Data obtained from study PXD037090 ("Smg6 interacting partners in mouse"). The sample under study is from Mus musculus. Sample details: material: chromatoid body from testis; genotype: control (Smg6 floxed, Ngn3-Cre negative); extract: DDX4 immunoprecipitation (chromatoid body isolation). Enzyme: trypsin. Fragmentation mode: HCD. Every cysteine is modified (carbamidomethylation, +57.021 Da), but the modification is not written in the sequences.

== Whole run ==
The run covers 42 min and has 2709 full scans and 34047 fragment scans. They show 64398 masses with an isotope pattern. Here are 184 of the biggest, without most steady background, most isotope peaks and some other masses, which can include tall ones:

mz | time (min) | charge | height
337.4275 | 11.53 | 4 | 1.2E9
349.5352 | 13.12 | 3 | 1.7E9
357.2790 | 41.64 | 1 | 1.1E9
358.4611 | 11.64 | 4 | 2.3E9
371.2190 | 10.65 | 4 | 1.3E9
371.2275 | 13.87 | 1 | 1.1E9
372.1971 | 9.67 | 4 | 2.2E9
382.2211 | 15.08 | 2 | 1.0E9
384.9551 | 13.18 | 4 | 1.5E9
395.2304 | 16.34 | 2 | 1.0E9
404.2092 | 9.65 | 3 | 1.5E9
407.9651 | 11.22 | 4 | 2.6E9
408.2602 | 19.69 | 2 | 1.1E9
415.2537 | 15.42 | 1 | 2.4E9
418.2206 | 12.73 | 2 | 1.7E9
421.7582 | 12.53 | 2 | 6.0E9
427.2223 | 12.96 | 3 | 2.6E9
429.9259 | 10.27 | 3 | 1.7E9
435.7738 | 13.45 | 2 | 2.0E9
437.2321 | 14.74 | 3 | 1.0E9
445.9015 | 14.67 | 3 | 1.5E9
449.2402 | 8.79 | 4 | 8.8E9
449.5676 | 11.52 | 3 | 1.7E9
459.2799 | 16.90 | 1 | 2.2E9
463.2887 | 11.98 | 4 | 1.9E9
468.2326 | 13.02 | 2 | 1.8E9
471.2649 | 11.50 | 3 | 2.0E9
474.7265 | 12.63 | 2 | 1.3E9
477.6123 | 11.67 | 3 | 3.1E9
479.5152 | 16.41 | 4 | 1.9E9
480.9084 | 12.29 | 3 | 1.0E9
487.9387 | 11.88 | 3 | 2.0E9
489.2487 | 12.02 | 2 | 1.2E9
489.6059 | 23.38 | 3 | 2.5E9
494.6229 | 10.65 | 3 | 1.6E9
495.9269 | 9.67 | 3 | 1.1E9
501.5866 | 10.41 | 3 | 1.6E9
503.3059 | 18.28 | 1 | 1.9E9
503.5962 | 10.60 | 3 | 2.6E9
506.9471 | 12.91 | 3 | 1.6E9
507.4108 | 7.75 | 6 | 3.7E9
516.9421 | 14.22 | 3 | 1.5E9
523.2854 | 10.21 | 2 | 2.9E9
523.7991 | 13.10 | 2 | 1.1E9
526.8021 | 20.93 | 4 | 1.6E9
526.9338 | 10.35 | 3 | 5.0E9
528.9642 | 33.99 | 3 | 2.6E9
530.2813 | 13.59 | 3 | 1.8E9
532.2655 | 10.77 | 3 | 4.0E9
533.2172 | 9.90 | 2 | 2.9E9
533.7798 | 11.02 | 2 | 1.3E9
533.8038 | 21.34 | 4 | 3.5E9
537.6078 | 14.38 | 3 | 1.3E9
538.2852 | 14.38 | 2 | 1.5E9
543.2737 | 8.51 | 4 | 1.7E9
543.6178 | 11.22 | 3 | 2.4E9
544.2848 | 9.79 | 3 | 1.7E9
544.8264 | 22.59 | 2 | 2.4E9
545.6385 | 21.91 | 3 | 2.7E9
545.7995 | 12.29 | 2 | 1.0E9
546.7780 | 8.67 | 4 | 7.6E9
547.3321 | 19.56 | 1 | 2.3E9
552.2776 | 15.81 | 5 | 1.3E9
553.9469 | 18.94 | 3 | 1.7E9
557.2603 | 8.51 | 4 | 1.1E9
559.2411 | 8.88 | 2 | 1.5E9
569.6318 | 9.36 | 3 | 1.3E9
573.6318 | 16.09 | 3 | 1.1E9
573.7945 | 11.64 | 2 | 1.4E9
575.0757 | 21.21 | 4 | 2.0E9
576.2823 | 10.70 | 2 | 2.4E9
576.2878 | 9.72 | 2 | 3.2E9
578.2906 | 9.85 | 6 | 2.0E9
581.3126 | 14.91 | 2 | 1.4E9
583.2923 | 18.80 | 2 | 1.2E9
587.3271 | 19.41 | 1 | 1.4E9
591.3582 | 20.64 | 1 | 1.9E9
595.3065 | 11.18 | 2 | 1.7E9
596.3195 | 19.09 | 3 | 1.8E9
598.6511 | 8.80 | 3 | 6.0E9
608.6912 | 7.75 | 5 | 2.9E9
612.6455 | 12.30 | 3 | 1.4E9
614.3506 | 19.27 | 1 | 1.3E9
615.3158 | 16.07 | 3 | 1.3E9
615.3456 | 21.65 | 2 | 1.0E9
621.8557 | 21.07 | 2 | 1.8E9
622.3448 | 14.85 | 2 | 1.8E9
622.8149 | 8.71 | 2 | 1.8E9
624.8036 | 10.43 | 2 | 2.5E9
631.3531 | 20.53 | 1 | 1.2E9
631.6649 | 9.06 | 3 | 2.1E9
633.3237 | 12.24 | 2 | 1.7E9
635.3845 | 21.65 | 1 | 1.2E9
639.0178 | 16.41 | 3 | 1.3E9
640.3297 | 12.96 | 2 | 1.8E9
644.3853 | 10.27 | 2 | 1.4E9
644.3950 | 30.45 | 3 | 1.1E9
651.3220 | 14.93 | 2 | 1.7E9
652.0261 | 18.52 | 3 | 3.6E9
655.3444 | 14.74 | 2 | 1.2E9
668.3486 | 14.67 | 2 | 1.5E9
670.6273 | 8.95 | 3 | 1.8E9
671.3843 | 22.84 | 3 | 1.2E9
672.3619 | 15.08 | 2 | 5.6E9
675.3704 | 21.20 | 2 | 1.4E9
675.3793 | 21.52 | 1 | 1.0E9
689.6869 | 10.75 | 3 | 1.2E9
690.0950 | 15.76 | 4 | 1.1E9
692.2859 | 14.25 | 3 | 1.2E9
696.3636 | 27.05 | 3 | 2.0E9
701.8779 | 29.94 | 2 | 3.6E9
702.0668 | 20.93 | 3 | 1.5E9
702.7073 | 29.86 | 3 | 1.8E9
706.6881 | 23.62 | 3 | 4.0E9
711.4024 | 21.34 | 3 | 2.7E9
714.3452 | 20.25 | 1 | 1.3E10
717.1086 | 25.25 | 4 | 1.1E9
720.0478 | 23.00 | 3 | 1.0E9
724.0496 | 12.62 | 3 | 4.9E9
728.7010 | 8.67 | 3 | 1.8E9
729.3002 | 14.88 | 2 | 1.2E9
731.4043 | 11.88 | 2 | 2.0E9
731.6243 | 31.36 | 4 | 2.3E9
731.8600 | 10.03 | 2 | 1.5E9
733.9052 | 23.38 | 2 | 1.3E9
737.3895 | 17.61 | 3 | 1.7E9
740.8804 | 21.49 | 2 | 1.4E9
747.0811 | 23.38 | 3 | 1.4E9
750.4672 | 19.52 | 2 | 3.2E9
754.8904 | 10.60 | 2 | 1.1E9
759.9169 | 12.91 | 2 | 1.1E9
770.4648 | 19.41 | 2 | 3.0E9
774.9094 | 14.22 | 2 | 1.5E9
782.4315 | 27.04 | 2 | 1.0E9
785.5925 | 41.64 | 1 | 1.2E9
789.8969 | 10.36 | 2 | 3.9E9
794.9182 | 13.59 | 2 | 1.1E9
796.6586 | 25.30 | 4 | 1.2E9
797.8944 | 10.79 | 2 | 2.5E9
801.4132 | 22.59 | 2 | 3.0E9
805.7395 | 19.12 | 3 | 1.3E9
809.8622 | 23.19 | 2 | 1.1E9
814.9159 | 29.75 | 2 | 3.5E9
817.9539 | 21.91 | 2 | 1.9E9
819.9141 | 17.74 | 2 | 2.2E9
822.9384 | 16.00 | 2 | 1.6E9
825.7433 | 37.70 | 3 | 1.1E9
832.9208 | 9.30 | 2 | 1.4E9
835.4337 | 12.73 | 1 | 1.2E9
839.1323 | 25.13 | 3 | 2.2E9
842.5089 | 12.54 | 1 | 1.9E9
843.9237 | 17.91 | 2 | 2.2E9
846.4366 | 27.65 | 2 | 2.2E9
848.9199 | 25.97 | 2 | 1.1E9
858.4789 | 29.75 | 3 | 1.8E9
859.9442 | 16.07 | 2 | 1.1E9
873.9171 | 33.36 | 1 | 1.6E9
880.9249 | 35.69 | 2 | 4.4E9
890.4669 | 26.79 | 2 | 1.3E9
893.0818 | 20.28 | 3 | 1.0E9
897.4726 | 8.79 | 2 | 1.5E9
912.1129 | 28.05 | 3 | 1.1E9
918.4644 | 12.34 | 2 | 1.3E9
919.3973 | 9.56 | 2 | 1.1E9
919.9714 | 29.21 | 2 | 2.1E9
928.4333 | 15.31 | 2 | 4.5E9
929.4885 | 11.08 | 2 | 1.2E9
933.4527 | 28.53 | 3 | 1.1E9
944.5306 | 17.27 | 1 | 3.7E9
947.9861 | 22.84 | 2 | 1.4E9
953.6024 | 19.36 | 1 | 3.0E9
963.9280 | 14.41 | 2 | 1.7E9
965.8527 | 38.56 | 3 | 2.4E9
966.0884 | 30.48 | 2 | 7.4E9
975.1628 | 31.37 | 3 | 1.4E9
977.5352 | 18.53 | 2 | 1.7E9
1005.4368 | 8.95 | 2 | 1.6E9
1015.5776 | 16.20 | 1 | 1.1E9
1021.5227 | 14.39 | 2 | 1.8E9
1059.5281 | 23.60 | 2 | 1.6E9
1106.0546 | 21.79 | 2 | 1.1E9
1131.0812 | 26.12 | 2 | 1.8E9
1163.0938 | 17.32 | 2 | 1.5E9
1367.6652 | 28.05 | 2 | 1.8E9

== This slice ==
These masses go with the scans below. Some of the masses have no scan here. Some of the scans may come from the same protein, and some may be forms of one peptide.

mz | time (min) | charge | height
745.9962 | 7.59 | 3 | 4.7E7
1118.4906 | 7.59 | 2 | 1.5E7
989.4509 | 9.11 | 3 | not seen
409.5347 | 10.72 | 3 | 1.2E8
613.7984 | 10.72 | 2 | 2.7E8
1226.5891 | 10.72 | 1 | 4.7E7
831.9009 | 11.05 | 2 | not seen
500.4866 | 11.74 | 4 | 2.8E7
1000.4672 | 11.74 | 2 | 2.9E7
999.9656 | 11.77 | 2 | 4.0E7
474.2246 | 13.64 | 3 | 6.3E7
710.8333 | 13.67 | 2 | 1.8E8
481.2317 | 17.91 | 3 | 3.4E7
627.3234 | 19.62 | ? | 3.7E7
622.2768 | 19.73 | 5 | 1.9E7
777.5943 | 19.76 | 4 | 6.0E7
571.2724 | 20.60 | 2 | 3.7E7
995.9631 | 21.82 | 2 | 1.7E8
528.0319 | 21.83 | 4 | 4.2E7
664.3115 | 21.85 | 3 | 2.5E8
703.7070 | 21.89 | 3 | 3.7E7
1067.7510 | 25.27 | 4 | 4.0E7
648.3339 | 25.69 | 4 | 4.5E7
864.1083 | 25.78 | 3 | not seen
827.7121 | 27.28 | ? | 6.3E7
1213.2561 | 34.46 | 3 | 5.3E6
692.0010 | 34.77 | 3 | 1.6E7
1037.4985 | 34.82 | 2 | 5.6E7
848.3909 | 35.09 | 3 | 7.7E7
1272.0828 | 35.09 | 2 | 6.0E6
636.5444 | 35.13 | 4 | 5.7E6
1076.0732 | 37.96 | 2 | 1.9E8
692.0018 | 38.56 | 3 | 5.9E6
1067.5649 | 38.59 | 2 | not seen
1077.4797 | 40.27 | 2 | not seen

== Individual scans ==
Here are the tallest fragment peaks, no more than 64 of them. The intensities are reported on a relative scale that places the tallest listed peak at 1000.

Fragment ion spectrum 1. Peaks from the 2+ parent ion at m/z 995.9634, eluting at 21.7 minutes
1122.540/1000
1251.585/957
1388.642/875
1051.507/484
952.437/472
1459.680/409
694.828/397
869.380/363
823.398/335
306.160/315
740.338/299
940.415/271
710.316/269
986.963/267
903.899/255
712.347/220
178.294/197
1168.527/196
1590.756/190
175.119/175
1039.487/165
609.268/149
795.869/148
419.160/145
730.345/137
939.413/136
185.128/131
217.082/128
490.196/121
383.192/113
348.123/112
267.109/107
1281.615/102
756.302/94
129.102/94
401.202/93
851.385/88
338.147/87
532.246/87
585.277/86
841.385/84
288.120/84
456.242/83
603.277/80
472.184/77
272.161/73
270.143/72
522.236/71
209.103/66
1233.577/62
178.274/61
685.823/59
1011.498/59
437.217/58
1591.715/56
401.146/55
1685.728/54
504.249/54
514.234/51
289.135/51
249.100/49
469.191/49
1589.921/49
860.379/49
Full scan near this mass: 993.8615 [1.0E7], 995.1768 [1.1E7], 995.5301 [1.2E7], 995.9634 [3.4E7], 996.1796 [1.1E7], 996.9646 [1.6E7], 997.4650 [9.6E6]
Candidates, best first:
- IASEMAHEAVELTSSEMR: firm, 99%
Source protein: A-kinase anchor protein 4 (Akap4, Q60662)
Ion assignments:
175.119  y1
306.160  y2
522.236  y4
609.268  y5
710.316  y6
823.398  y7
952.437  y8
1051.507  y9
1122.540  y10
1251.585  y11
1388.642  y12
694.828  y12++
1459.680  y13
730.345  y13++
795.869  y14++
860.379  y15++
903.899  y16++
939.413  y17++
185.128  b2
272.161  b3
401.202  b4
532.246  b5
603.277  b6
740.338  b7
869.380  b8
940.415  b9
1039.487  b10
1168.527  b11
1281.615  b12
289.135  y2-NH3
1233.577  y11-H2O
685.823  y12-H2O++
383.192  b4-H2O
514.234  b5-H2O
585.277  b6-H2O
504.249  a5
712.347  a7
841.385  a8
986.963  precursor-H2O++
209.103  int AH
217.082  int SE
249.100  int HE-H2O
267.109  int HE
288.120  int ASE
338.147  int AHE
348.123  int SEM
419.160  int ASEM
437.217  int HEAV

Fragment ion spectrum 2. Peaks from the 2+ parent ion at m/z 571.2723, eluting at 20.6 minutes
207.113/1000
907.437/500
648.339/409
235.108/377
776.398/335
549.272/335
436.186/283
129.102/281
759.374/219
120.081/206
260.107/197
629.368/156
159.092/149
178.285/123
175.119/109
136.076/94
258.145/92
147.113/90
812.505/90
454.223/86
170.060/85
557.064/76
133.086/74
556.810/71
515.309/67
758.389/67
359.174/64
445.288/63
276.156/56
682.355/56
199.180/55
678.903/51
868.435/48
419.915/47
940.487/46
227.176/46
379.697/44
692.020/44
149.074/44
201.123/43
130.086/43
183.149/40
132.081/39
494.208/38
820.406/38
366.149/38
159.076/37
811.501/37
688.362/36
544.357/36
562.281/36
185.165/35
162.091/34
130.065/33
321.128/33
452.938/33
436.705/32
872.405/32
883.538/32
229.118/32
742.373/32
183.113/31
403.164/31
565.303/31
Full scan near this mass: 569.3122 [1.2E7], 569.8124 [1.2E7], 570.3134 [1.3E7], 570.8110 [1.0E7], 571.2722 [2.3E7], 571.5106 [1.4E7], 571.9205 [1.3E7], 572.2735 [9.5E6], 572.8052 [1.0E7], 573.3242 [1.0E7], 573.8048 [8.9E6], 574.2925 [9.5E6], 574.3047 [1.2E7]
Candidates, best first:
- SFMQVLCEK: firm, 99%
Source protein: Tubulin-specific chaperone cofactor E-like protein (Tbcel, Q8C5W3)
Ion assignments:
147.113  y1
276.156  y2
436.186  y3
549.272  y4
648.339  y5
776.398  y6
907.437  y7
454.223  y7++
235.108  b2
366.149  b3
494.208  b4
129.102  y1-H2O
130.086  y1-NH3
258.145  y2-H2O
758.389  y6-H2O
759.374  y6-NH3
379.697  y6-H2O++
207.113  a2
260.107  int MQ
359.174  int MQV
403.164  int LCE
120.081  imm(F)

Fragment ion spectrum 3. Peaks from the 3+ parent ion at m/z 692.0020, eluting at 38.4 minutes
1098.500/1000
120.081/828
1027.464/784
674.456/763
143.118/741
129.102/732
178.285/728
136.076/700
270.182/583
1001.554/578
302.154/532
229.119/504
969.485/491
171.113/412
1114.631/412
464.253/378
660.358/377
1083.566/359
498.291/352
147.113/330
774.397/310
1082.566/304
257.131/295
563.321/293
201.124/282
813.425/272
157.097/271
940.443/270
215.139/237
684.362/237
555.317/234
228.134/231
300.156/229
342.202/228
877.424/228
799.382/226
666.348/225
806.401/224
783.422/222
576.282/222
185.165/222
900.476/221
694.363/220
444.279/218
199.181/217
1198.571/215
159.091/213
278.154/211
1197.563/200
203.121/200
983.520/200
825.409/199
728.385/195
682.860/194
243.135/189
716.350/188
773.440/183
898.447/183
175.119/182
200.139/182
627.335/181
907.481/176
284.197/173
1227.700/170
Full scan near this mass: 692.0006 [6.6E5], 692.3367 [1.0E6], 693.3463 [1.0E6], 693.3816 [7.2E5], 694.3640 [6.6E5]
Candidates, best first:
- GLMVYANQVASDMMVSVMK: firm, 99%
Source protein: A-kinase anchor protein 4 (Akap4, Q60662)
Ion assignments:
147.113  y1
278.154  y2
464.253  y4
563.321  y5
694.363  y6
825.409  y7
940.443  y8
1027.464  y9
1098.500  y10
1197.563  y11
171.113  b2
302.154  b3
877.424  b8
129.102  y1-H2O
143.118  a2
136.076  imm(Y)
1198.571  y11 isotope

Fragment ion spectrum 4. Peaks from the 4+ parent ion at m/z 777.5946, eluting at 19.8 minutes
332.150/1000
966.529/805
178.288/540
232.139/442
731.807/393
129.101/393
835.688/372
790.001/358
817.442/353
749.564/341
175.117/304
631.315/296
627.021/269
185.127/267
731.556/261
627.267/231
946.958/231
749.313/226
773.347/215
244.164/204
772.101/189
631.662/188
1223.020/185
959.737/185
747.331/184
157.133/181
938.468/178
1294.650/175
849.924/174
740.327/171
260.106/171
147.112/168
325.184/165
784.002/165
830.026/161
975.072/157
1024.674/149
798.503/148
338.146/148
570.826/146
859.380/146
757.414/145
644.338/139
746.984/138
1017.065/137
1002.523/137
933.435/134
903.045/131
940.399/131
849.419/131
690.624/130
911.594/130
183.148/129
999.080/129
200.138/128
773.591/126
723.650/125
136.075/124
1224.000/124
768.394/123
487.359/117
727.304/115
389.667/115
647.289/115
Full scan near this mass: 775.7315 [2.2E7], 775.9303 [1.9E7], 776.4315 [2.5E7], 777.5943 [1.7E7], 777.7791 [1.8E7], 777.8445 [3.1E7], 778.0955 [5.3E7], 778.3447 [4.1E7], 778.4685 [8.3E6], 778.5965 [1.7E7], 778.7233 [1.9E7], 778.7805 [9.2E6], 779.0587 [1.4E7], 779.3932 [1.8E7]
Compared with scan 1, the neutral mass is about 1116.44 Da heavier. Shared peaks include scan 1's b2, b7, b9 and y1.
Candidates, best first:
- IASEMAHEAVELTSSEMRGNGEDCRDGR: good, 90%
Source protein: A-kinase anchor protein 4 (Akap4, Q60662)
Ion assignments:
175.117  y1
232.139  y2
332.150  y5++
389.667  y6++
647.289  y17+++
746.984  y20+++
790.001  y21+++
835.688  y22+++
859.380  y23+++
903.045  y24+++
975.072  y26+++
731.556  y26++++
749.313  y27++++
185.127  b2
740.327  b7
940.399  b9
1223.020  b23++
157.133  a2
244.164  a3
773.347  precursor-NH3++++
731.807  y26++++ isotope
749.564  y27++++ isotope
773.591  precursor-NH3++++ isotope

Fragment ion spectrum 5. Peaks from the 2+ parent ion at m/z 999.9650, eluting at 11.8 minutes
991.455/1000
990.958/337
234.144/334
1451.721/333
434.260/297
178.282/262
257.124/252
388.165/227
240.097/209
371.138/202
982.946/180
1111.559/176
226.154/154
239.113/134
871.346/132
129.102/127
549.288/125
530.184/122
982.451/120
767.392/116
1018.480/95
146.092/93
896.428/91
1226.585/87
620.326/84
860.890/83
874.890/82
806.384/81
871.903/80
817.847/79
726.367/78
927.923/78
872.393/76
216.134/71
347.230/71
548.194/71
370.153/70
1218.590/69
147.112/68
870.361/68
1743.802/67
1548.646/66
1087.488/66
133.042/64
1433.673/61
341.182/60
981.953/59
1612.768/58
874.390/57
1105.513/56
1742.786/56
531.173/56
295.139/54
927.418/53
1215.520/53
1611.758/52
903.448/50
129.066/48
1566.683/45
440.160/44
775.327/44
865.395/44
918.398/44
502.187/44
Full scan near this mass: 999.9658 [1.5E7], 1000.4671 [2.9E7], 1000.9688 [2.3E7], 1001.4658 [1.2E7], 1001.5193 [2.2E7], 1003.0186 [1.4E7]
Candidates, best first:
- QQMCPKDSKEFADSISK: firm, 99%
Source protein: A-kinase anchor protein 4 (Akap4, Q60662)
Ion assignments:
147.112  y1
234.144  y2
347.230  y3
434.260  y4
549.288  y5
620.326  y6
767.392  y7
896.428  y8
1111.559  y10
1226.585  y11
1451.721  y13
726.367  y13++
1611.758  y14
806.384  y14++
1742.786  y15
871.903  y15++
257.124  b2
388.165  b3
548.194  b4
129.102  y1-H2O
216.134  y2-H2O
927.418  y16-NH3++
239.113  b2-H2O
240.097  b2-NH3
370.153  b3-H2O
371.138  b3-NH3
530.184  b4-H2O
531.173  b4-NH3
870.361  b7-H2O
871.346  b7-NH3
1215.520  b10-NH3
1548.646  b13-NH3
817.847  b14-H2O++
874.390  b15-H2O++
874.890  b15-NH3++
918.398  b16-NH3++
990.958  precursor-H2O++
991.455  precursor-NH3++
226.154  int PK
341.182  int PKD
133.042  imm(C(cam))
927.923  y16-NH3++ isotope
1612.768  y14 isotope
1743.802  y15 isotope

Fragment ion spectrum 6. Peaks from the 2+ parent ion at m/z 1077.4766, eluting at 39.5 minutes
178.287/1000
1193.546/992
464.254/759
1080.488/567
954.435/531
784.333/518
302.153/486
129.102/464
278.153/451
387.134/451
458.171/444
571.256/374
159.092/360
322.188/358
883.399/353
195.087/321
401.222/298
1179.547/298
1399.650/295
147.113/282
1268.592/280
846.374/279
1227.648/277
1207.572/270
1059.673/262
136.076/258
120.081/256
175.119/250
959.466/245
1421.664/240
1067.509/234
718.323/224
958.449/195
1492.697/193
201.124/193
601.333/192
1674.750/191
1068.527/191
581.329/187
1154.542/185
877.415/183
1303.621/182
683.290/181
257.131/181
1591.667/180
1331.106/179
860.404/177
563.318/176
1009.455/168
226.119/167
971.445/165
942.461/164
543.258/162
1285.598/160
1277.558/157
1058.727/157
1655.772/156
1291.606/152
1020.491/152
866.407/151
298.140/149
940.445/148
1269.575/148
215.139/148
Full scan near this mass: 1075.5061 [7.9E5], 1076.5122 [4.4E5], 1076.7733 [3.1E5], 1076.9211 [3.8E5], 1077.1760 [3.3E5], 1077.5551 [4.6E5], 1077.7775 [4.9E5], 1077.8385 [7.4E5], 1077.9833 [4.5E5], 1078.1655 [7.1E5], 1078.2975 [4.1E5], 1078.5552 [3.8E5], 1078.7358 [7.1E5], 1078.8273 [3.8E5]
Against scan 3, the neutral mass is about 79.95 Da heavier. The peaks in common include that scan's b3, b8, y1, y2, y4, y5 and y8.
Candidates, best first:
- GLMVYANQVAS[+79.9663]DMMVSVMK: good, 95%
Source protein: A-kinase anchor protein 4 (Akap4, Q60662)
Ion assignments:
147.113  y1
278.153  y2
464.254  y4
563.318  y5
940.445  y8
1277.558  y11
302.153  b3
401.222  b4
877.415  b8
1591.667  b14
129.102  y1-H2O
1009.455  y9-H3PO4
1080.488  y10-H3PO4
1179.547  y11-H3PO4
1421.664  y13-H3PO4
1492.697  y14-H3PO4
1655.772  y15-H3PO4
860.404  b8-NH3
959.466  b9-NH3
136.076  imm(Y)

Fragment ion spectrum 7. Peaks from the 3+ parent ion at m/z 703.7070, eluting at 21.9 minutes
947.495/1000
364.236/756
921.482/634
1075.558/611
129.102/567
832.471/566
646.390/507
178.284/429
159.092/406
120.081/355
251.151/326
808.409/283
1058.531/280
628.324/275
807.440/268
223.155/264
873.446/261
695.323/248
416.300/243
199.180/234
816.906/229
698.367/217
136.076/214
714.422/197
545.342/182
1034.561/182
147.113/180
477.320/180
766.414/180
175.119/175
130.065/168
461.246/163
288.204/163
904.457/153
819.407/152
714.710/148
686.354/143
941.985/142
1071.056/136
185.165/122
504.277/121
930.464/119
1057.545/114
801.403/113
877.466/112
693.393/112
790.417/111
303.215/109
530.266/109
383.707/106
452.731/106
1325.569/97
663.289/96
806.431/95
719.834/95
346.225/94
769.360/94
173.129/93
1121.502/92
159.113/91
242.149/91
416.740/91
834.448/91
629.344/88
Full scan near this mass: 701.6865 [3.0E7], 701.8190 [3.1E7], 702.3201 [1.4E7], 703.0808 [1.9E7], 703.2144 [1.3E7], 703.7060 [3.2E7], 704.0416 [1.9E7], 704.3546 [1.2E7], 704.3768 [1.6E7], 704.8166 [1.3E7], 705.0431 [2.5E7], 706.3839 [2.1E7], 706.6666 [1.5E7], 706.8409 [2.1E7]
Candidates, best first:
- LLHITDNNLQDWTEIRK: firm, 99%
Source protein: Tubulin-specific chaperone cofactor E-like protein (Tbcel, Q8C5W3)
Ion assignments:
147.113  y1
303.215  y2
416.300  y3
545.342  y4
646.390  y5
832.471  y6
416.740  y6++
947.495  y7
1075.558  y8
816.906  y13++
873.446  y14++
941.985  y15++
628.324  y15+++
364.236  b3
477.320  b4
693.393  b6
807.440  b7
921.482  b8
461.246  b8++
1034.561  b9
129.102  y1-H2O
930.464  y7-NH3
1057.545  y8-H2O
1058.531  y8-NH3
346.225  b3-H2O
790.417  b7-NH3
904.457  b8-NH3
452.731  b8-NH3++
199.180  a2
223.155  int LH-CO
242.149  int LQ
251.151  int LH
530.266  int WTEI
159.092  imm(W)

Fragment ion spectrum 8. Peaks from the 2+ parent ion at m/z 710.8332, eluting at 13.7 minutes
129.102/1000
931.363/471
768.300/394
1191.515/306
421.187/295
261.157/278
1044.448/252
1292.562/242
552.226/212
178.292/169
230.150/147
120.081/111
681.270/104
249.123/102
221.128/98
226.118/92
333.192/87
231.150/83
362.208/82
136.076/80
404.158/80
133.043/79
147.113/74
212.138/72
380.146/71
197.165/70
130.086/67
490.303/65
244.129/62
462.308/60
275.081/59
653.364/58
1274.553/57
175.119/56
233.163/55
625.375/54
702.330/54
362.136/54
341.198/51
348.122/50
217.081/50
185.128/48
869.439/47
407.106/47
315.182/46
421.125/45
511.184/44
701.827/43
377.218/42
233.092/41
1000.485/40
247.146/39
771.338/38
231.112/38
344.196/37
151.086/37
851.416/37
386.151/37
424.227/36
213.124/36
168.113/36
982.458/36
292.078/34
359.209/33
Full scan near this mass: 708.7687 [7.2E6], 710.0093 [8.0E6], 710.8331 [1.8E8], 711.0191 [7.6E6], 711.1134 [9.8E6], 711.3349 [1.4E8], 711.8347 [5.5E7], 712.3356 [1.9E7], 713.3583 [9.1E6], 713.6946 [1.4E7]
Candidates, best first:
- KTFLYSEMCNK: firm, 99%
Source protein: A-kinase anchor protein 4 (Akap4, Q60662)
Ion assignments:
147.113  y1
261.157  y2
421.187  y3
552.226  y4
681.270  y5
768.300  y6
931.363  y7
1044.448  y8
1191.515  y9
1292.562  y10
230.150  b2
377.218  b3
490.303  b4
653.364  b5
869.439  b7
1000.485  b8
1274.553  b10
129.102  y1-H2O
130.086  y1-NH3
244.129  y2-NH3
404.158  y3-NH3
212.138  b2-H2O
213.124  b2-NH3
359.209  b3-H2O
462.308  a4
701.827  precursor-H2O++
217.081  int SE
221.128  int TF-CO
231.112  int TF-H2O
249.123  int TF
275.081  int CN
292.078  int MC
344.196  int TFL-H2O
348.122  int SEM
362.136  int YSE-H2O
362.208  int TFL
380.146  int YSE
511.184  int YSEM
120.081  imm(F)
133.043  imm(C(cam))
136.076  imm(Y)
702.330  precursor-H2O++ isotope

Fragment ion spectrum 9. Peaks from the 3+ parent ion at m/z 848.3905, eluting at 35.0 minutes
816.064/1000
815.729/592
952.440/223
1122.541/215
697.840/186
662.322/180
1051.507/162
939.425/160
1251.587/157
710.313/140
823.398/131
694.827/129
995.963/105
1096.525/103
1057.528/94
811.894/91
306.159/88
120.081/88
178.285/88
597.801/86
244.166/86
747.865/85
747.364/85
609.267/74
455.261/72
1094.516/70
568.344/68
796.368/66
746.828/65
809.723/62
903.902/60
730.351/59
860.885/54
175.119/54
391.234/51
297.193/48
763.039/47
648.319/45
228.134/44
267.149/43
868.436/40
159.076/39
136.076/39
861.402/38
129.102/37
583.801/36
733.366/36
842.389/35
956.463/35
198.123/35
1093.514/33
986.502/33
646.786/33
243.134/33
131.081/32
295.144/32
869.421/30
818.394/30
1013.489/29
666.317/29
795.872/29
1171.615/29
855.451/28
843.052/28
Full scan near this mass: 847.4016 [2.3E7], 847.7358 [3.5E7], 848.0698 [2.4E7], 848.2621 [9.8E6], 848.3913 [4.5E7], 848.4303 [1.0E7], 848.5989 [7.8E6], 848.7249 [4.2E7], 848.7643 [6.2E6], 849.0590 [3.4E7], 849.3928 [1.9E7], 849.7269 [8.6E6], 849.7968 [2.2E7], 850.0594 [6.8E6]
Compared with scan 1, this peptide measures about 552.24 Da heavier. The peaks in common include that scan's y9, y10, y11, y12++, y13++, y14++, y16++ and y17++.
Candidates, best first:
- SAVS[+79.9663]KIASEMAHEAVELTSSEMR: firm, 98%
Source protein: A-kinase anchor protein 4 (Akap4, Q60662)
Ion assignments:
175.119  y1
306.159  y2
609.267  y5
710.313  y6
823.398  y7
952.440  y8
1051.507  y9
1122.541  y10
1251.587  y11
694.827  y12++
730.351  y13++
795.872  y14++
903.902  y16++
939.425  y17++
995.963  y18++
159.076  b2
666.317  b6
646.786  b12++
746.828  b14++
796.368  b15++
860.885  b16++
1094.516  y20-H3PO4++
455.261  b5-H3PO4
228.134  b5-H3PO4++
568.344  b6-H3PO4
855.451  b9-H3PO4
986.502  b10-H3PO4
1057.528  b11-H3PO4
597.801  b12-H3PO4++
662.322  b13-H3PO4++
697.840  b14-H3PO4++
811.894  b16-H3PO4++
868.436  b17-H3PO4++
131.081  a2
815.729  precursor-H3PO4+++
842.389  precursor-H2O+++
243.134  int EL
816.064  precursor-H3PO4+++ isotope

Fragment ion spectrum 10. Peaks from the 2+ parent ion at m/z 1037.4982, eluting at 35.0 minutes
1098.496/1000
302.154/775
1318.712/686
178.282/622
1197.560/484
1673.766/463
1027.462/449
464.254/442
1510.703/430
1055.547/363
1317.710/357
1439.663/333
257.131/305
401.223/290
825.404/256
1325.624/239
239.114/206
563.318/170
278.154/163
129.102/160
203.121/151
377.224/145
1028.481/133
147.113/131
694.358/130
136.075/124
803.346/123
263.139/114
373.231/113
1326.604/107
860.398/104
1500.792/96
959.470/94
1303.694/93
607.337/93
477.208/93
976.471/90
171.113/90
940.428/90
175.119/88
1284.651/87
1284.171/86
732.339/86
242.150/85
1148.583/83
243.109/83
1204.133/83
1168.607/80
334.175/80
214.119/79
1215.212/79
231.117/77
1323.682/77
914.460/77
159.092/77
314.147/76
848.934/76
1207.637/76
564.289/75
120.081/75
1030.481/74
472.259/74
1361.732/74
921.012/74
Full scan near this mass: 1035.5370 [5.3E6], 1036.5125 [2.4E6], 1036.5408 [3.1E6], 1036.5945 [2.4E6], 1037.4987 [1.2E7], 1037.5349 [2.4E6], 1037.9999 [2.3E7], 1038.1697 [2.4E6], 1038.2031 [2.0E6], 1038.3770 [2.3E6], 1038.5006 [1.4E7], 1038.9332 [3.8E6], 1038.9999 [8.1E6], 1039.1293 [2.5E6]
The same neutral mass as scan 3, in a different charge state, but 3 min earlier. Shared peaks include that scan's y4, y5, y6, y7, y8, y9, y10 and y11.
Candidates, best first:
- GLMVYANQVASDMMVSVMK: firm, 99%
Source protein: A-kinase anchor protein 4 (Akap4, Q60662)
Ion assignments:
147.113  y1
278.154  y2
377.224  y3
464.254  y4
563.318  y5
694.358  y6
825.404  y7
940.428  y8
1027.462  y9
1098.496  y10
1197.560  y11
1325.624  y12
1439.663  y13
1510.703  y14
1673.766  y15
171.113  b2
302.154  b3
401.223  b4
564.289  b5
129.102  y1-H2O
732.339  b7-NH3
860.398  b8-NH3
959.470  b9-NH3
1028.481  precursor-H2O++
203.121  int MV-CO
231.117  int MV
243.109  int NQ
263.139  int VY
314.147  int ANQ
334.175  int VYA
477.208  int YANQ
136.075  imm(Y)

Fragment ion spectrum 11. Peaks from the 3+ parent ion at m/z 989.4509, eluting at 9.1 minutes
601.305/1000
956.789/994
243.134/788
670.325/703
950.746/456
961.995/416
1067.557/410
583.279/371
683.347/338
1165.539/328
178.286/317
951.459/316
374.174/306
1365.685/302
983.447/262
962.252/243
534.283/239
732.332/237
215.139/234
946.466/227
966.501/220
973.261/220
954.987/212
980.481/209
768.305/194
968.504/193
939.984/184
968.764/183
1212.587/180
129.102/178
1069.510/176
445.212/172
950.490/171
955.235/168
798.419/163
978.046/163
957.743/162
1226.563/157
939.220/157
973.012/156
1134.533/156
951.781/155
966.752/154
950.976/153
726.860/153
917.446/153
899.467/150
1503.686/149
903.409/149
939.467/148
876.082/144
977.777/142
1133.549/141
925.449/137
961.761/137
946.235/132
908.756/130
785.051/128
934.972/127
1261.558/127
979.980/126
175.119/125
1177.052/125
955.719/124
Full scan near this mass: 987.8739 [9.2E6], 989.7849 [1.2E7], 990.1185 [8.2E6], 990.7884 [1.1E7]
Candidates, best first:
- LEMAASKNTNNNQSPSNPATKS[+79.9663]PSNQR: firm, 98%
Source protein: A-kinase anchor protein 4 (Akap4, Q60662)
Ion assignments:
175.119  y1
601.305  y5
768.305  y6
1165.539  y10
732.332  y13++
243.134  b2
374.174  b3
445.212  b4
946.466  b9
1503.686  b14
670.325  y6-H3PO4
798.419  y7-H3PO4
899.467  y8-H3PO4
1067.557  y10-H3PO4
534.283  y10-H3PO4++
1365.685  y13-H3PO4
683.347  y13-H3PO4++
726.860  y14-H3PO4++
1069.510  y20-H3PO4++
1133.549  y21-H3PO4++
1212.587  y23-H3PO4++
1134.533  b22-H3PO4++
215.139  a2
956.789  precursor-H3PO4+++
983.447  precursor-H2O+++

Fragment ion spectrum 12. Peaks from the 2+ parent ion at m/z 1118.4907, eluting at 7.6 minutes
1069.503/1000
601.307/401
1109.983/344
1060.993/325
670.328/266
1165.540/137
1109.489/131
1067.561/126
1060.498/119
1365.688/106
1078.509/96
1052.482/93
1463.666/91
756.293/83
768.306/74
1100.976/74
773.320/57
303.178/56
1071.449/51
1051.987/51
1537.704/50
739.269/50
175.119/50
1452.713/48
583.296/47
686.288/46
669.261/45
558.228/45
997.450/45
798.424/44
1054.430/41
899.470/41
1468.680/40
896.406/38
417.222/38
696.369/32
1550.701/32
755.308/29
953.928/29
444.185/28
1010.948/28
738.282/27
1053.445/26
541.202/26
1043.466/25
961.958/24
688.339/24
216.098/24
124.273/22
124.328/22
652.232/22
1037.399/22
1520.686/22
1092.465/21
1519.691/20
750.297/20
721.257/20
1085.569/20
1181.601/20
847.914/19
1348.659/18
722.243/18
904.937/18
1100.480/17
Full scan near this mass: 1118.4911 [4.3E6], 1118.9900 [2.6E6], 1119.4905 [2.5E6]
Relative to scan 11, this peptide measures about 730.36 Da lighter. The peaks in common include scan 11's y1, y5, y6 and y10. Moved by the same mass: that scan's b9 to 216.098 (b2 here), b14 to 773.320 (b7 here).
Candidates, best first:
- NTNNNQSPSNPATKS[+79.9663]PSNQR: good, 95%
Source protein: A-kinase anchor protein 4 (Akap4, Q60662)
Ion assignments:
175.119  y1
303.178  y2
417.222  y3
601.307  y5
768.306  y6
896.406  y7
997.450  y8
1165.540  y10
1463.666  y13
1550.701  y14
953.928  y17++
1010.948  y18++
216.098  b2
444.185  b4
558.228  b5
686.288  b6
773.320  b7
1071.449  b10
1468.680  b14
583.296  y5-H2O
670.328  y6-H3PO4
750.297  y6-H2O
798.424  y7-H3PO4
899.470  y8-H3PO4
1067.561  y10-H3PO4
1181.601  y11-H3PO4
1365.688  y13-H3PO4
1452.713  y14-H3PO4
847.914  y16-H3PO4++
904.937  y17-H3PO4++
961.958  y18-H3PO4++
541.202  b5-NH3
669.261  b6-NH3
755.308  b7-H2O
756.293  b7-NH3
1053.445  b10-H2O
1054.430  b10-NH3
1537.704  b15-H3PO4
1069.503  precursor-H3PO4++
1109.489  precursor-H2O++
1109.983  precursor-NH3++

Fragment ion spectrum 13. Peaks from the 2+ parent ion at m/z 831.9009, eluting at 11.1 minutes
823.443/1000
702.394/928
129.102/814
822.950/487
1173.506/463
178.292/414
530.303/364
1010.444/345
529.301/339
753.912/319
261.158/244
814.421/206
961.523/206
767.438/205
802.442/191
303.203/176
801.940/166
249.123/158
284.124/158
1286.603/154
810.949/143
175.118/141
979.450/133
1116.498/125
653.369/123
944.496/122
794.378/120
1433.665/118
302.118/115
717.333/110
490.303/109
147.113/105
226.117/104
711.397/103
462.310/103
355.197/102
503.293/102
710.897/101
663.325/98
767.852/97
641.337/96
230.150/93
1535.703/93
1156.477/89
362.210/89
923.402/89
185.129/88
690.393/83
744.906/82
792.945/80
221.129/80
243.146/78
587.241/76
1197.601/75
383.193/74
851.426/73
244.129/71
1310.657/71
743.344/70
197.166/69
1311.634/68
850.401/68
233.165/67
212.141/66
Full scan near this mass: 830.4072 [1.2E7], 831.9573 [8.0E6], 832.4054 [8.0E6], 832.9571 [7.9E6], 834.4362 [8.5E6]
Against scan 8, the neutral mass is about 242.14 Da heavier. The peaks in common include scan 8's b2, b4, b5, y1 and y2. Shifted by that mass: that scan's y3 to 663.325 (y5 here), y4 to 794.378 (y6 here), y5 to 923.402 (y7 here), y6 to 1010.444 (y8 here), y7 to 1173.506 (y9 here).
Candidates, best first:
- KTFLYSEMCNKNK: firm, 99%
Source protein: A-kinase anchor protein 4 (Akap4, Q60662)
Ion assignments:
147.113  y1
261.158  y2
503.293  y4
663.325  y5
794.378  y6
923.402  y7
1010.444  y8
1173.506  y9
1286.603  y10
1433.665  y11
717.333  y11++
767.852  y12++
230.150  b2
490.303  b4
653.369  b5
129.102  y1-H2O
243.146  y2-H2O
244.129  y2-NH3
1156.477  y9-NH3
212.141  b2-H2O
851.426  b7-H2O
462.310  a4
362.210  int TFL

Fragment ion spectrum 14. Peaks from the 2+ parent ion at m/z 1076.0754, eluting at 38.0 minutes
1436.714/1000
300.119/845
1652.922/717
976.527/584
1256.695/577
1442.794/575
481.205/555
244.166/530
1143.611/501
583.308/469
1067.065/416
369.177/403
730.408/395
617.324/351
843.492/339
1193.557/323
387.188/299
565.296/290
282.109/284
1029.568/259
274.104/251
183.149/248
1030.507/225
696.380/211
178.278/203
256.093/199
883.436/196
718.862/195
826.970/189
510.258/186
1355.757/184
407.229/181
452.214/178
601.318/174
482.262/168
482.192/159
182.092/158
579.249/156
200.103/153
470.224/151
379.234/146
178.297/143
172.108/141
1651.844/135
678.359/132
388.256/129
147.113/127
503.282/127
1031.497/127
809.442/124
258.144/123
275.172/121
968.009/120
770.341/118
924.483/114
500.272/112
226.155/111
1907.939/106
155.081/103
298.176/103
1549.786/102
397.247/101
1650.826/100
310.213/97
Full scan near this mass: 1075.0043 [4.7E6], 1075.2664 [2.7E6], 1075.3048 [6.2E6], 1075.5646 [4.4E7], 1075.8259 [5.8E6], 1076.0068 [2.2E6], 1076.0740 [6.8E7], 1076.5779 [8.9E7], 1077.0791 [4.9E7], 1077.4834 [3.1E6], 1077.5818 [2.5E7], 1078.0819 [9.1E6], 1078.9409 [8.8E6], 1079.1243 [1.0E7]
Candidates, best first:
- QAPSDPISVLNWLLNDLQK: firm, 99%
Source protein: A-kinase anchor protein 4 (Akap4, Q60662)
Ion assignments:
147.113  y1
275.172  y2
388.256  y3
503.282  y4
617.324  y5
730.408  y6
843.492  y7
1029.568  y8
1143.611  y9
1256.695  y10
1355.757  y11
1442.794  y12
1652.922  y14
826.970  y14++
976.527  y17++
200.103  b2
258.144  y2-NH3
968.009  y17-NH3++
182.092  b2-H2O
481.205  b5-H2O
482.192  b5-NH3
579.249  b6-NH3
172.108  a2
1067.065  precursor-H2O++
282.109  int PSD-H2O
298.176  int PIS
300.119  int PSD
397.247  int PISV
510.258  int PSDPI
Likely co-fragmented peptide: DASILTIPMHFWALFYPK (2+, m/z 1075.57): y2 244.166, b3 274.104, b4 387.188, y3 407.229, b5 500.272, b6 601.318, y11 1436.714

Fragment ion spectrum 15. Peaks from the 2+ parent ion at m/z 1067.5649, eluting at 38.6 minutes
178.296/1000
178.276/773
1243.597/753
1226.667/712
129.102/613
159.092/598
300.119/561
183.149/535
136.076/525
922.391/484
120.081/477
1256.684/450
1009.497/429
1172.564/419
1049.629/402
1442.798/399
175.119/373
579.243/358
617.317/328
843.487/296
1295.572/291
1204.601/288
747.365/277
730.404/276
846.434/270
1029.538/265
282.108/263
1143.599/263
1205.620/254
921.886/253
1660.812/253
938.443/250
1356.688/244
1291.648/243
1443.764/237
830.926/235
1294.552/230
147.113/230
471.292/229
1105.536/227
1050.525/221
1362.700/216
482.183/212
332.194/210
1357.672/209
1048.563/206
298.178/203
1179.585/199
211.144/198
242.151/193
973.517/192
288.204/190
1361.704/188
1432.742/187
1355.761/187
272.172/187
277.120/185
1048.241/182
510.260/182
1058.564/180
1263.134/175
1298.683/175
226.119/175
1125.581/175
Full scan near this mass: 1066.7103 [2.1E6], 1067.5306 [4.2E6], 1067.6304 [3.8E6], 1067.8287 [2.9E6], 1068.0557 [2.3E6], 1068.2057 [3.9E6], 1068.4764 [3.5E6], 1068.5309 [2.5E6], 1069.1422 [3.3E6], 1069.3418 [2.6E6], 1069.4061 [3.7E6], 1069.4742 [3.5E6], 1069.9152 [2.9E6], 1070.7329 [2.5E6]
Against scan 14, this peptide measures about 17.02 Da lighter. The peaks in common include scan 14's y1, y5, y6, y7, y9, y10, y11 and y12.
Candidates, best first:
- [-17.0265]-QAPSDPISVLNWLLNDLQK: firm, 99%
Source protein: A-kinase anchor protein 4 (Akap4, Q60662)
Ion assignments:
147.113  y1
617.317  y5
730.404  y6
843.487  y7
1143.599  y9
1256.684  y10
1355.761  y11
1442.798  y12
482.183  b5
579.243  b6
1105.536  b11
1291.648  b12
129.102  y1-H2O
1125.581  y9-H2O
973.517  b10-H2O
1058.564  precursor-H2O++
282.108  int PSD-H2O
300.119  int PSD
159.092  imm(W)

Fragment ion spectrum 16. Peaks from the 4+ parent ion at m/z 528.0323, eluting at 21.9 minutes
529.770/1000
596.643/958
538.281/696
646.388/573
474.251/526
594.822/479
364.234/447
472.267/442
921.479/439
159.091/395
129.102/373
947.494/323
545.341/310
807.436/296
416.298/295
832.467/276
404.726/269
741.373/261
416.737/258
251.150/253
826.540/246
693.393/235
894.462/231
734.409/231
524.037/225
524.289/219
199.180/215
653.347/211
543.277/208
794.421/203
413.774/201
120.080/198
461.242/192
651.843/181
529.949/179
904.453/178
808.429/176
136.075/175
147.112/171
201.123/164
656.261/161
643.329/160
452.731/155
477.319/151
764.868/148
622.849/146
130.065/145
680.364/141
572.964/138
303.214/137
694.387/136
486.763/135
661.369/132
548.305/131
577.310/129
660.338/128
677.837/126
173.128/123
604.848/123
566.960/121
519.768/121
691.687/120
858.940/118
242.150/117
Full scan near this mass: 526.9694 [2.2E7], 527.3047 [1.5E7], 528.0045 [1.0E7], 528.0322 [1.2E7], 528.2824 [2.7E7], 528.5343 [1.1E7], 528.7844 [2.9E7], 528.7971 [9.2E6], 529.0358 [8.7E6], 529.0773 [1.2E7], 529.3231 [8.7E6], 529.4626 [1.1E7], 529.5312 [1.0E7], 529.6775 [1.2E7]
The same neutral mass as scan 7, in a different charge state and at about the same time. The peaks in common include that scan's y1, y2, y3, y4, y5, y6, y6++ and y7.
Candidates, best first:
- LLHITDNNLQDWTEIRK: firm, 99%
Source protein: Tubulin-specific chaperone cofactor E-like protein (Tbcel, Q8C5W3)
Ion assignments:
147.112  y1
303.214  y2
416.298  y3
545.341  y4
646.388  y5
832.467  y6
416.737  y6++
947.494  y7
474.251  y7++
538.281  y8++
594.822  y9++
651.843  y10++
364.234  b3
477.319  b4
693.393  b6
807.436  b7
921.479  b8
461.242  b8++
129.102  y1-H2O
529.770  y8-NH3++
643.329  y10-NH3++
904.453  b8-NH3
452.731  b8-NH3++
199.180  a2
242.150  int LQ
251.150  int LH
159.091  imm(W)

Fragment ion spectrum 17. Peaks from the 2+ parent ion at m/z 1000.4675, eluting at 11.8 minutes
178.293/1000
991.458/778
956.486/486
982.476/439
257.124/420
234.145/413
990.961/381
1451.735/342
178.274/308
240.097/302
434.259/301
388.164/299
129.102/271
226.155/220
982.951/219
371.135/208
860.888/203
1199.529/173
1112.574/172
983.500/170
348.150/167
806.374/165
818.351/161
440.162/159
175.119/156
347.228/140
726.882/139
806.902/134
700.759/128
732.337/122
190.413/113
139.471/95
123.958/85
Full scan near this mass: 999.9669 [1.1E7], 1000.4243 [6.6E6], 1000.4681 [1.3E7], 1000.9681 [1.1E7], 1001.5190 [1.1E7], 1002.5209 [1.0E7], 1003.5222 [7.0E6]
Candidates, best first:
- QQMCPKDSKEFADSISK via the M+1 peak: good, 90%
Source protein: A-kinase anchor protein 4 (Akap4, Q60662)
Ion assignments:
234.145  y2
347.228  y3
434.259  y4
1451.735  y13
257.124  b2
388.164  b3
129.102  y1-H2O
240.097  b2-NH3
371.135  b3-NH3
990.961  precursor-H2O++
991.458  precursor-NH3++
226.155  int PK

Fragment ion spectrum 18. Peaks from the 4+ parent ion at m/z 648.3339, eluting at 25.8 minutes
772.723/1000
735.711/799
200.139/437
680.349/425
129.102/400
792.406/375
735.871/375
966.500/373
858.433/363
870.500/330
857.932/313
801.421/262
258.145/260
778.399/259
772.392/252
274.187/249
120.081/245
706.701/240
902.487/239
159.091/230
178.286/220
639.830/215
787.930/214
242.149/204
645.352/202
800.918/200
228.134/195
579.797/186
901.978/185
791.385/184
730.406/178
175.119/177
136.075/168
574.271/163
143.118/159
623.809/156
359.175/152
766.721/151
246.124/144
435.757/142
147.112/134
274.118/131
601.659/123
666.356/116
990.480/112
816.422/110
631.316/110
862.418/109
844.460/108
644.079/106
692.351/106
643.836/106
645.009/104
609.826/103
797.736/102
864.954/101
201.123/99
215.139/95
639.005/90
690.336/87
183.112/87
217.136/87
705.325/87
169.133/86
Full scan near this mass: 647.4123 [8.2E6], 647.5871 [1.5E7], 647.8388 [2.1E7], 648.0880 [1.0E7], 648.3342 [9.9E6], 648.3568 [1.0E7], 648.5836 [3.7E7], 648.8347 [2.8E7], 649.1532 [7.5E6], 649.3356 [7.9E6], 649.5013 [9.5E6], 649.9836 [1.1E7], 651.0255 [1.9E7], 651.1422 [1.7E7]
Candidates, best first:
- SGLQSWEDIDKLNSFPKLEEVR: firm, 99%
Source protein: Tubulin-specific chaperone cofactor E-like protein (Tbcel, Q8C5W3)
Ion assignments:
175.119  y1
274.187  y2
645.352  y5
870.500  y7
435.757  y7++
609.826  y10++
730.406  y12++
787.930  y13++
844.460  y14++
901.978  y15++
601.659  y15+++
966.500  y16++
706.701  y17+++
735.711  y18+++
778.399  y19+++
258.145  b3
643.836  precursor-H2O++++
644.079  precursor-NH3++++
120.081  imm(F)
159.091  imm(W)
902.487  y15++ isotope

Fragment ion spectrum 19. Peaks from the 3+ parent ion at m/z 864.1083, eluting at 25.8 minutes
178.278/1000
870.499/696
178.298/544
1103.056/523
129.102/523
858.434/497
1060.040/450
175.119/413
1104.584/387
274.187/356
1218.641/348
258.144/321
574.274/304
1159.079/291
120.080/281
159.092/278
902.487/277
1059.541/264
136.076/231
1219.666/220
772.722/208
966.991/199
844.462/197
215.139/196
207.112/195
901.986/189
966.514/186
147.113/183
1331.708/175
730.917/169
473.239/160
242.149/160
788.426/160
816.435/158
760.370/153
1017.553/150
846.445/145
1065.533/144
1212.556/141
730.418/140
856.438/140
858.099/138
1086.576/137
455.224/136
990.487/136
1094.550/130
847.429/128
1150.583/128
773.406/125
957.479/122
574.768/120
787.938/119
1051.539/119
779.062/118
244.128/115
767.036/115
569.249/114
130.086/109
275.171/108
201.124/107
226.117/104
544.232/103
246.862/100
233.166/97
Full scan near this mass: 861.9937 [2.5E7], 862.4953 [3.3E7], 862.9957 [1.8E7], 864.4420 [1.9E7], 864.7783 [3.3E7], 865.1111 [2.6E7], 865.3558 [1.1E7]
The same neutral mass as scan 18, at another charge and at about the same time. Recurring here: scan 18's y1, y2, y7, y12++, y13++, y14++, y15++ and y16++.
Candidates, best first:
- SGLQSWEDIDKLNSFPKLEEVR: firm, 99%
Source protein: Tubulin-specific chaperone cofactor E-like protein (Tbcel, Q8C5W3)
Ion assignments:
175.119  y1
274.187  y2
870.499  y7
1017.553  y8
1104.584  y9
1218.641  y10
1331.708  y11
730.418  y12++
787.938  y13++
844.462  y14++
901.986  y15++
966.514  y16++
1059.541  y17++
1103.056  y18++
258.144  b3
473.239  b5
1094.550  b19++
1159.079  b20++
1086.576  y9-H2O
455.224  b5-H2O
858.099  precursor-H2O+++
858.434  precursor-NH3+++
242.149  int LQ
244.128  int DK
120.080  imm(F)
159.092  imm(W)
730.917  y12++ isotope
902.487  y15++ isotope
1060.040  y17++ isotope

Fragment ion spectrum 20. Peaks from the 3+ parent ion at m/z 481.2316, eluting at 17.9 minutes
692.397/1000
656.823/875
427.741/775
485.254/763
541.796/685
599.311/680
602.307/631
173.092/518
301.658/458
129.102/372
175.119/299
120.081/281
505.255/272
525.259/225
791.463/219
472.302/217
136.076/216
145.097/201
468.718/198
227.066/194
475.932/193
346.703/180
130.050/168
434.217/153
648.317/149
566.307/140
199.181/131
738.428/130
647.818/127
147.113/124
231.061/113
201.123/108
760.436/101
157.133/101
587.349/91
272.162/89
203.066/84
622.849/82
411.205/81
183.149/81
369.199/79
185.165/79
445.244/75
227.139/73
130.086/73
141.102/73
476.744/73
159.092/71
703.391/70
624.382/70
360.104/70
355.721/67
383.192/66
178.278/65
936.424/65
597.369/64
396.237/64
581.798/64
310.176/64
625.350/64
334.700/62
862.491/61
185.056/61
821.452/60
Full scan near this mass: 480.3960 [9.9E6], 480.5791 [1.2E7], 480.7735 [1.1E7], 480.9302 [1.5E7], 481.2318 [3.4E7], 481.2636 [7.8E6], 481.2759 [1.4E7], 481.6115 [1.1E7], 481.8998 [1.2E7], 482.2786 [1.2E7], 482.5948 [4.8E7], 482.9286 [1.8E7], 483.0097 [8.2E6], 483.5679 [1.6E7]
Candidates, best first:
- [+42.0106]-SDDIDWLHSRR: firm, 99%
Source protein: A-kinase anchor protein 4 (Akap4, Q60662)
Ion assignments:
175.119  y1
334.700  y5++
427.741  y6++
485.254  y7++
541.796  y8++
599.311  y9++
656.823  y10++
130.050  b1
360.104  b3
476.744  y7-NH3++
647.818  y10-H2O++
227.066  b2-H2O
159.092  imm(W)
648.317  y10-H2O++ isotope
Likely co-fragmented peptide: ILHGLGFTPAMQR (3+, m/z 480.93): y3 434.217, y4 505.255, y5 602.307, b7 738.428

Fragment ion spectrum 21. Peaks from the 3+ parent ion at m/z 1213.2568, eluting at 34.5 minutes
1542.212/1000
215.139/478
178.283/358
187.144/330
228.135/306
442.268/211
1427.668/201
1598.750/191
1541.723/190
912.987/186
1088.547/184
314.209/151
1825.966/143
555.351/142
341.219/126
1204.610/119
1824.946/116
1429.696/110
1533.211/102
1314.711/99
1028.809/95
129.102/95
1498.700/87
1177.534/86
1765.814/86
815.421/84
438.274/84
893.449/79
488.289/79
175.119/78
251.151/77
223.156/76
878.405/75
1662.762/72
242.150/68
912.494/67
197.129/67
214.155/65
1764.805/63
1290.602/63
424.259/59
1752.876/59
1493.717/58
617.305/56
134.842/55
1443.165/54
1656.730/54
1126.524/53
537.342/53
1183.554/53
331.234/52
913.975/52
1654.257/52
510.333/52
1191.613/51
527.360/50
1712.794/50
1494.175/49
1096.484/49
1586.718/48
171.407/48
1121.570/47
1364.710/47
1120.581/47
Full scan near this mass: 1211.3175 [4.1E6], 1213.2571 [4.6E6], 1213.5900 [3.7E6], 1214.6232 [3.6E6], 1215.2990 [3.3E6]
Candidates, best first:
- TLVQLPTSSMLLYYFDHEAPFGPEEMKYSSR via the M+1 peak: good, 90%
Source protein: Tubulin-specific chaperone cofactor E-like protein (Tbcel, Q8C5W3)
Ion assignments:
175.119  y1
1126.524  y9
1183.554  y10
1427.668  y12
1498.700  y13
1764.805  y15
1541.723  y26++
215.139  b2
314.209  b3
442.268  b4
555.351  b5
197.129  b2-H2O
424.259  b4-H2O
537.342  b5-H2O
187.144  a2
527.360  a5
341.219  int LVQ
438.274  int VQLP
1542.212  y26++ isotope
1765.814  y15 isotope

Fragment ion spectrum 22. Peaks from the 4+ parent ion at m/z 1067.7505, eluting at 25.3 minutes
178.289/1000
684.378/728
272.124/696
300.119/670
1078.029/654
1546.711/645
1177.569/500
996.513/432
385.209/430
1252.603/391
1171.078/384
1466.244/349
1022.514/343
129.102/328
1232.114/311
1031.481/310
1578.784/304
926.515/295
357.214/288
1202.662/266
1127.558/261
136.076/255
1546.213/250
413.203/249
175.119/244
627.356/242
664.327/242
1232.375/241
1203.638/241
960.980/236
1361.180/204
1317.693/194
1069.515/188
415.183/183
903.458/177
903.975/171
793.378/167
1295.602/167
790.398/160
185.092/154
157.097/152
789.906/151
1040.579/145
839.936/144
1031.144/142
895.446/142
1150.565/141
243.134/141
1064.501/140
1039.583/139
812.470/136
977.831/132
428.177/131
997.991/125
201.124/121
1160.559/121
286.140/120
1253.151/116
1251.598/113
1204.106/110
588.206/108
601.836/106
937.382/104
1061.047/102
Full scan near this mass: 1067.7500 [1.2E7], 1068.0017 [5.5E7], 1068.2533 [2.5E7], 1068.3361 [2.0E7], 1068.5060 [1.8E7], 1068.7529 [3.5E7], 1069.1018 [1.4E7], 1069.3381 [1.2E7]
Candidates, best first:
- VGDLEGDYSKIPSENCYSVYADQVNFDYLNKGPQNLR: firm, 99%
Source protein: A-kinase anchor protein 4 (Akap4, Q60662)
Ion assignments:
175.119  y1
627.356  y5
684.378  y6
812.470  y7
926.515  y8
1202.662  y10
601.836  y10++
1317.693  y11
1578.784  y13
789.906  y13++
903.458  y15++
960.980  y16++
1078.029  y18++
1127.558  y19++
1171.078  y20++
1252.603  y21++
1546.213  y26++
1031.144  y26+++
157.097  b2
272.124  b3
385.209  b4
1177.569  b11
1069.515  y18-NH3++
129.102  a2
357.214  a4
185.092  int PS
243.134  int LE
286.140  int GDL
415.183  int GDLE
428.177  int PSEN
588.206  int PSENC
136.076  imm(Y)
1031.481  y26+++ isotope
1546.711  y26++ isotope

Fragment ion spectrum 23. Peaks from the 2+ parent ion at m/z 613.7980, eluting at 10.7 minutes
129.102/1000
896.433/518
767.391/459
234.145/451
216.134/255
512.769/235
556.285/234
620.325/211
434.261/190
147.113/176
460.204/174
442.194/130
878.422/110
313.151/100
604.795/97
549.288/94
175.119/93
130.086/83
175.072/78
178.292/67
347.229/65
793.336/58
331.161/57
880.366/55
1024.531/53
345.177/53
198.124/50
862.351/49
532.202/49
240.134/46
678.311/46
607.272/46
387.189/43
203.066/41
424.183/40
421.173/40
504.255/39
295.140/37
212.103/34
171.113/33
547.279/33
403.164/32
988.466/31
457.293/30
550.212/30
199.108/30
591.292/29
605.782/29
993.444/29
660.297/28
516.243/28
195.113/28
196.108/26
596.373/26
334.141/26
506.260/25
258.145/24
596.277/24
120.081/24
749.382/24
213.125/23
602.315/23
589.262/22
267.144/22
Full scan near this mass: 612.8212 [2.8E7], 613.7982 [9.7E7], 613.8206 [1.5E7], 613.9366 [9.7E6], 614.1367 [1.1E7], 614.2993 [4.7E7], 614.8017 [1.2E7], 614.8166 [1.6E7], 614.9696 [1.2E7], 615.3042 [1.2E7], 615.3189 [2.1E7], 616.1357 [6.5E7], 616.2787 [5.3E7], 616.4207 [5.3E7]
Against scan 5, this peptide measures about 772.33 Da lighter. The peaks in common include that scan's y1, y2, y3, y4, y5, y6, y7 and y8.
Candidates, best first:
- DSKEFADSISK: firm, 99%
Source protein: A-kinase anchor protein 4 (Akap4, Q60662)
Ion assignments:
147.113  y1
234.145  y2
347.229  y3
434.261  y4
549.288  y5
620.325  y6
767.391  y7
896.433  y8
1024.531  y9
512.769  y9++
556.285  y10++
203.066  b2
331.161  b3
460.204  b4
607.272  b5
678.311  b6
793.336  b7
880.366  b8
993.444  b9
129.102  y1-H2O
130.086  y1-NH3
216.134  y2-H2O
602.315  y6-H2O
749.382  y7-H2O
878.422  y8-H2O
504.255  y9-NH3++
547.279  y10-H2O++
313.151  b3-H2O
442.194  b4-H2O
589.262  b5-H2O
660.297  b6-H2O
862.351  b8-H2O
175.072  a2
604.795  precursor-H2O++
240.134  int KE-H2O
258.145  int KE
334.141  int FAD
345.177  int SKE
387.189  int ADSI
421.173  int FADS
120.081  imm(F)

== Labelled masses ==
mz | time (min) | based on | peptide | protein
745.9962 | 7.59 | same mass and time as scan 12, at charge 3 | NTNNNQSPSNPATKS[+79.9663]PSNQR | Akap4
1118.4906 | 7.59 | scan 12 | NTNNNQSPSNPATKS[+79.9663]PSNQR | Akap4
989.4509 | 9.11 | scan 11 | LEMAASKNTNNNQSPSNPATKS[+79.9663]PSNQR | Akap4
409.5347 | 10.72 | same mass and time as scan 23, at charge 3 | DSKEFADSISK | Akap4
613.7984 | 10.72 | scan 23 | DSKEFADSISK | Akap4
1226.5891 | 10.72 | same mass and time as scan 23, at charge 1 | DSKEFADSISK | Akap4
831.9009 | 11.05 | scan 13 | KTFLYSEMCNKNK | Akap4
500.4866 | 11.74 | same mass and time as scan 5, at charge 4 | QQMCPKDSKEFADSISK | Akap4
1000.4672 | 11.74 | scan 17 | QQMCPKDSKEFADSISK via the M+1 peak | Akap4
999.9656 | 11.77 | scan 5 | QQMCPKDSKEFADSISK | Akap4
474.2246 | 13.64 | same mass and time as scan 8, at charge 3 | KTFLYSEMCNK | Akap4
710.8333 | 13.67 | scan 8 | KTFLYSEMCNK | Akap4
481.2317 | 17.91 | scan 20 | [+42.0106]-SDDIDWLHSRR | Akap4
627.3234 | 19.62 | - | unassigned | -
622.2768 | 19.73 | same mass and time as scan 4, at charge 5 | IASEMAHEAVELTSSEMRGNGEDCRDGR | Akap4
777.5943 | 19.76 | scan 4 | IASEMAHEAVELTSSEMRGNGEDCRDGR | Akap4
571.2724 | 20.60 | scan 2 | SFMQVLCEK | Tbcel
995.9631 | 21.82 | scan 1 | IASEMAHEAVELTSSEMR | Akap4
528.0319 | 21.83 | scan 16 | LLHITDNNLQDWTEIRK | Tbcel
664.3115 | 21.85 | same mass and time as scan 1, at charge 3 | IASEMAHEAVELTSSEMR | Akap4
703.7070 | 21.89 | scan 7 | LLHITDNNLQDWTEIRK | Tbcel
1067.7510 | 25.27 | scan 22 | VGDLEGDYSKIPSENCYSVYADQVNFDYLNKGPQNLR | Akap4
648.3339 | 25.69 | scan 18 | SGLQSWEDIDKLNSFPKLEEVR | Tbcel
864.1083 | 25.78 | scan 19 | SGLQSWEDIDKLNSFPKLEEVR | Tbcel
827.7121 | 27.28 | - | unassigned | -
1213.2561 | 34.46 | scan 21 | TLVQLPTSSMLLYYFDHEAPFGPEEMKYSSR via the M+1 peak | Tbcel
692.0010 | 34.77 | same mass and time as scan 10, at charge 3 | GLMVYANQVASDMMVSVMK | Akap4
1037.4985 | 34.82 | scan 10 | GLMVYANQVASDMMVSVMK | Akap4
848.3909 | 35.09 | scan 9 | SAVS[+79.9663]KIASEMAHEAVELTSSEMR | Akap4
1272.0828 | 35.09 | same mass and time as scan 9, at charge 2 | SAVS[+79.9663]KIASEMAHEAVELTSSEMR | Akap4
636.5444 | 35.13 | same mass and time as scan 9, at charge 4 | SAVS[+79.9663]KIASEMAHEAVELTSSEMR | Akap4
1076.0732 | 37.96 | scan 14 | QAPSDPISVLNWLLNDLQK | Akap4
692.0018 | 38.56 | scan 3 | GLMVYANQVASDMMVSVMK | Akap4
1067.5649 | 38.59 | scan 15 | [-17.0265]-QAPSDPISVLNWLLNDLQK | Akap4
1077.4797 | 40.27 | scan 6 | GLMVYANQVAS[+79.9663]DMMVSVMK | Akap4

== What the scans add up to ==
- Scans 1, 3, 4, 5, 6, 8, 9, 10, 11, 12, 13, 14, 15, 17, 20, 22 and 23: 13 peptides of A-kinase anchor protein 4 (Akap4, Q60662). These scans cover residues 11-21, 102-120, 140-203, 264-309 and 314-349 of its 849 residues.
- Scans 2, 7, 16, 18, 19 and 21: 4 peptides of Tubulin-specific chaperone cofactor E-like protein (Tbcel, Q8C5W3). These scans cover residues 8-16, 178-194, 237-258 and 374-404 of its 424 residues.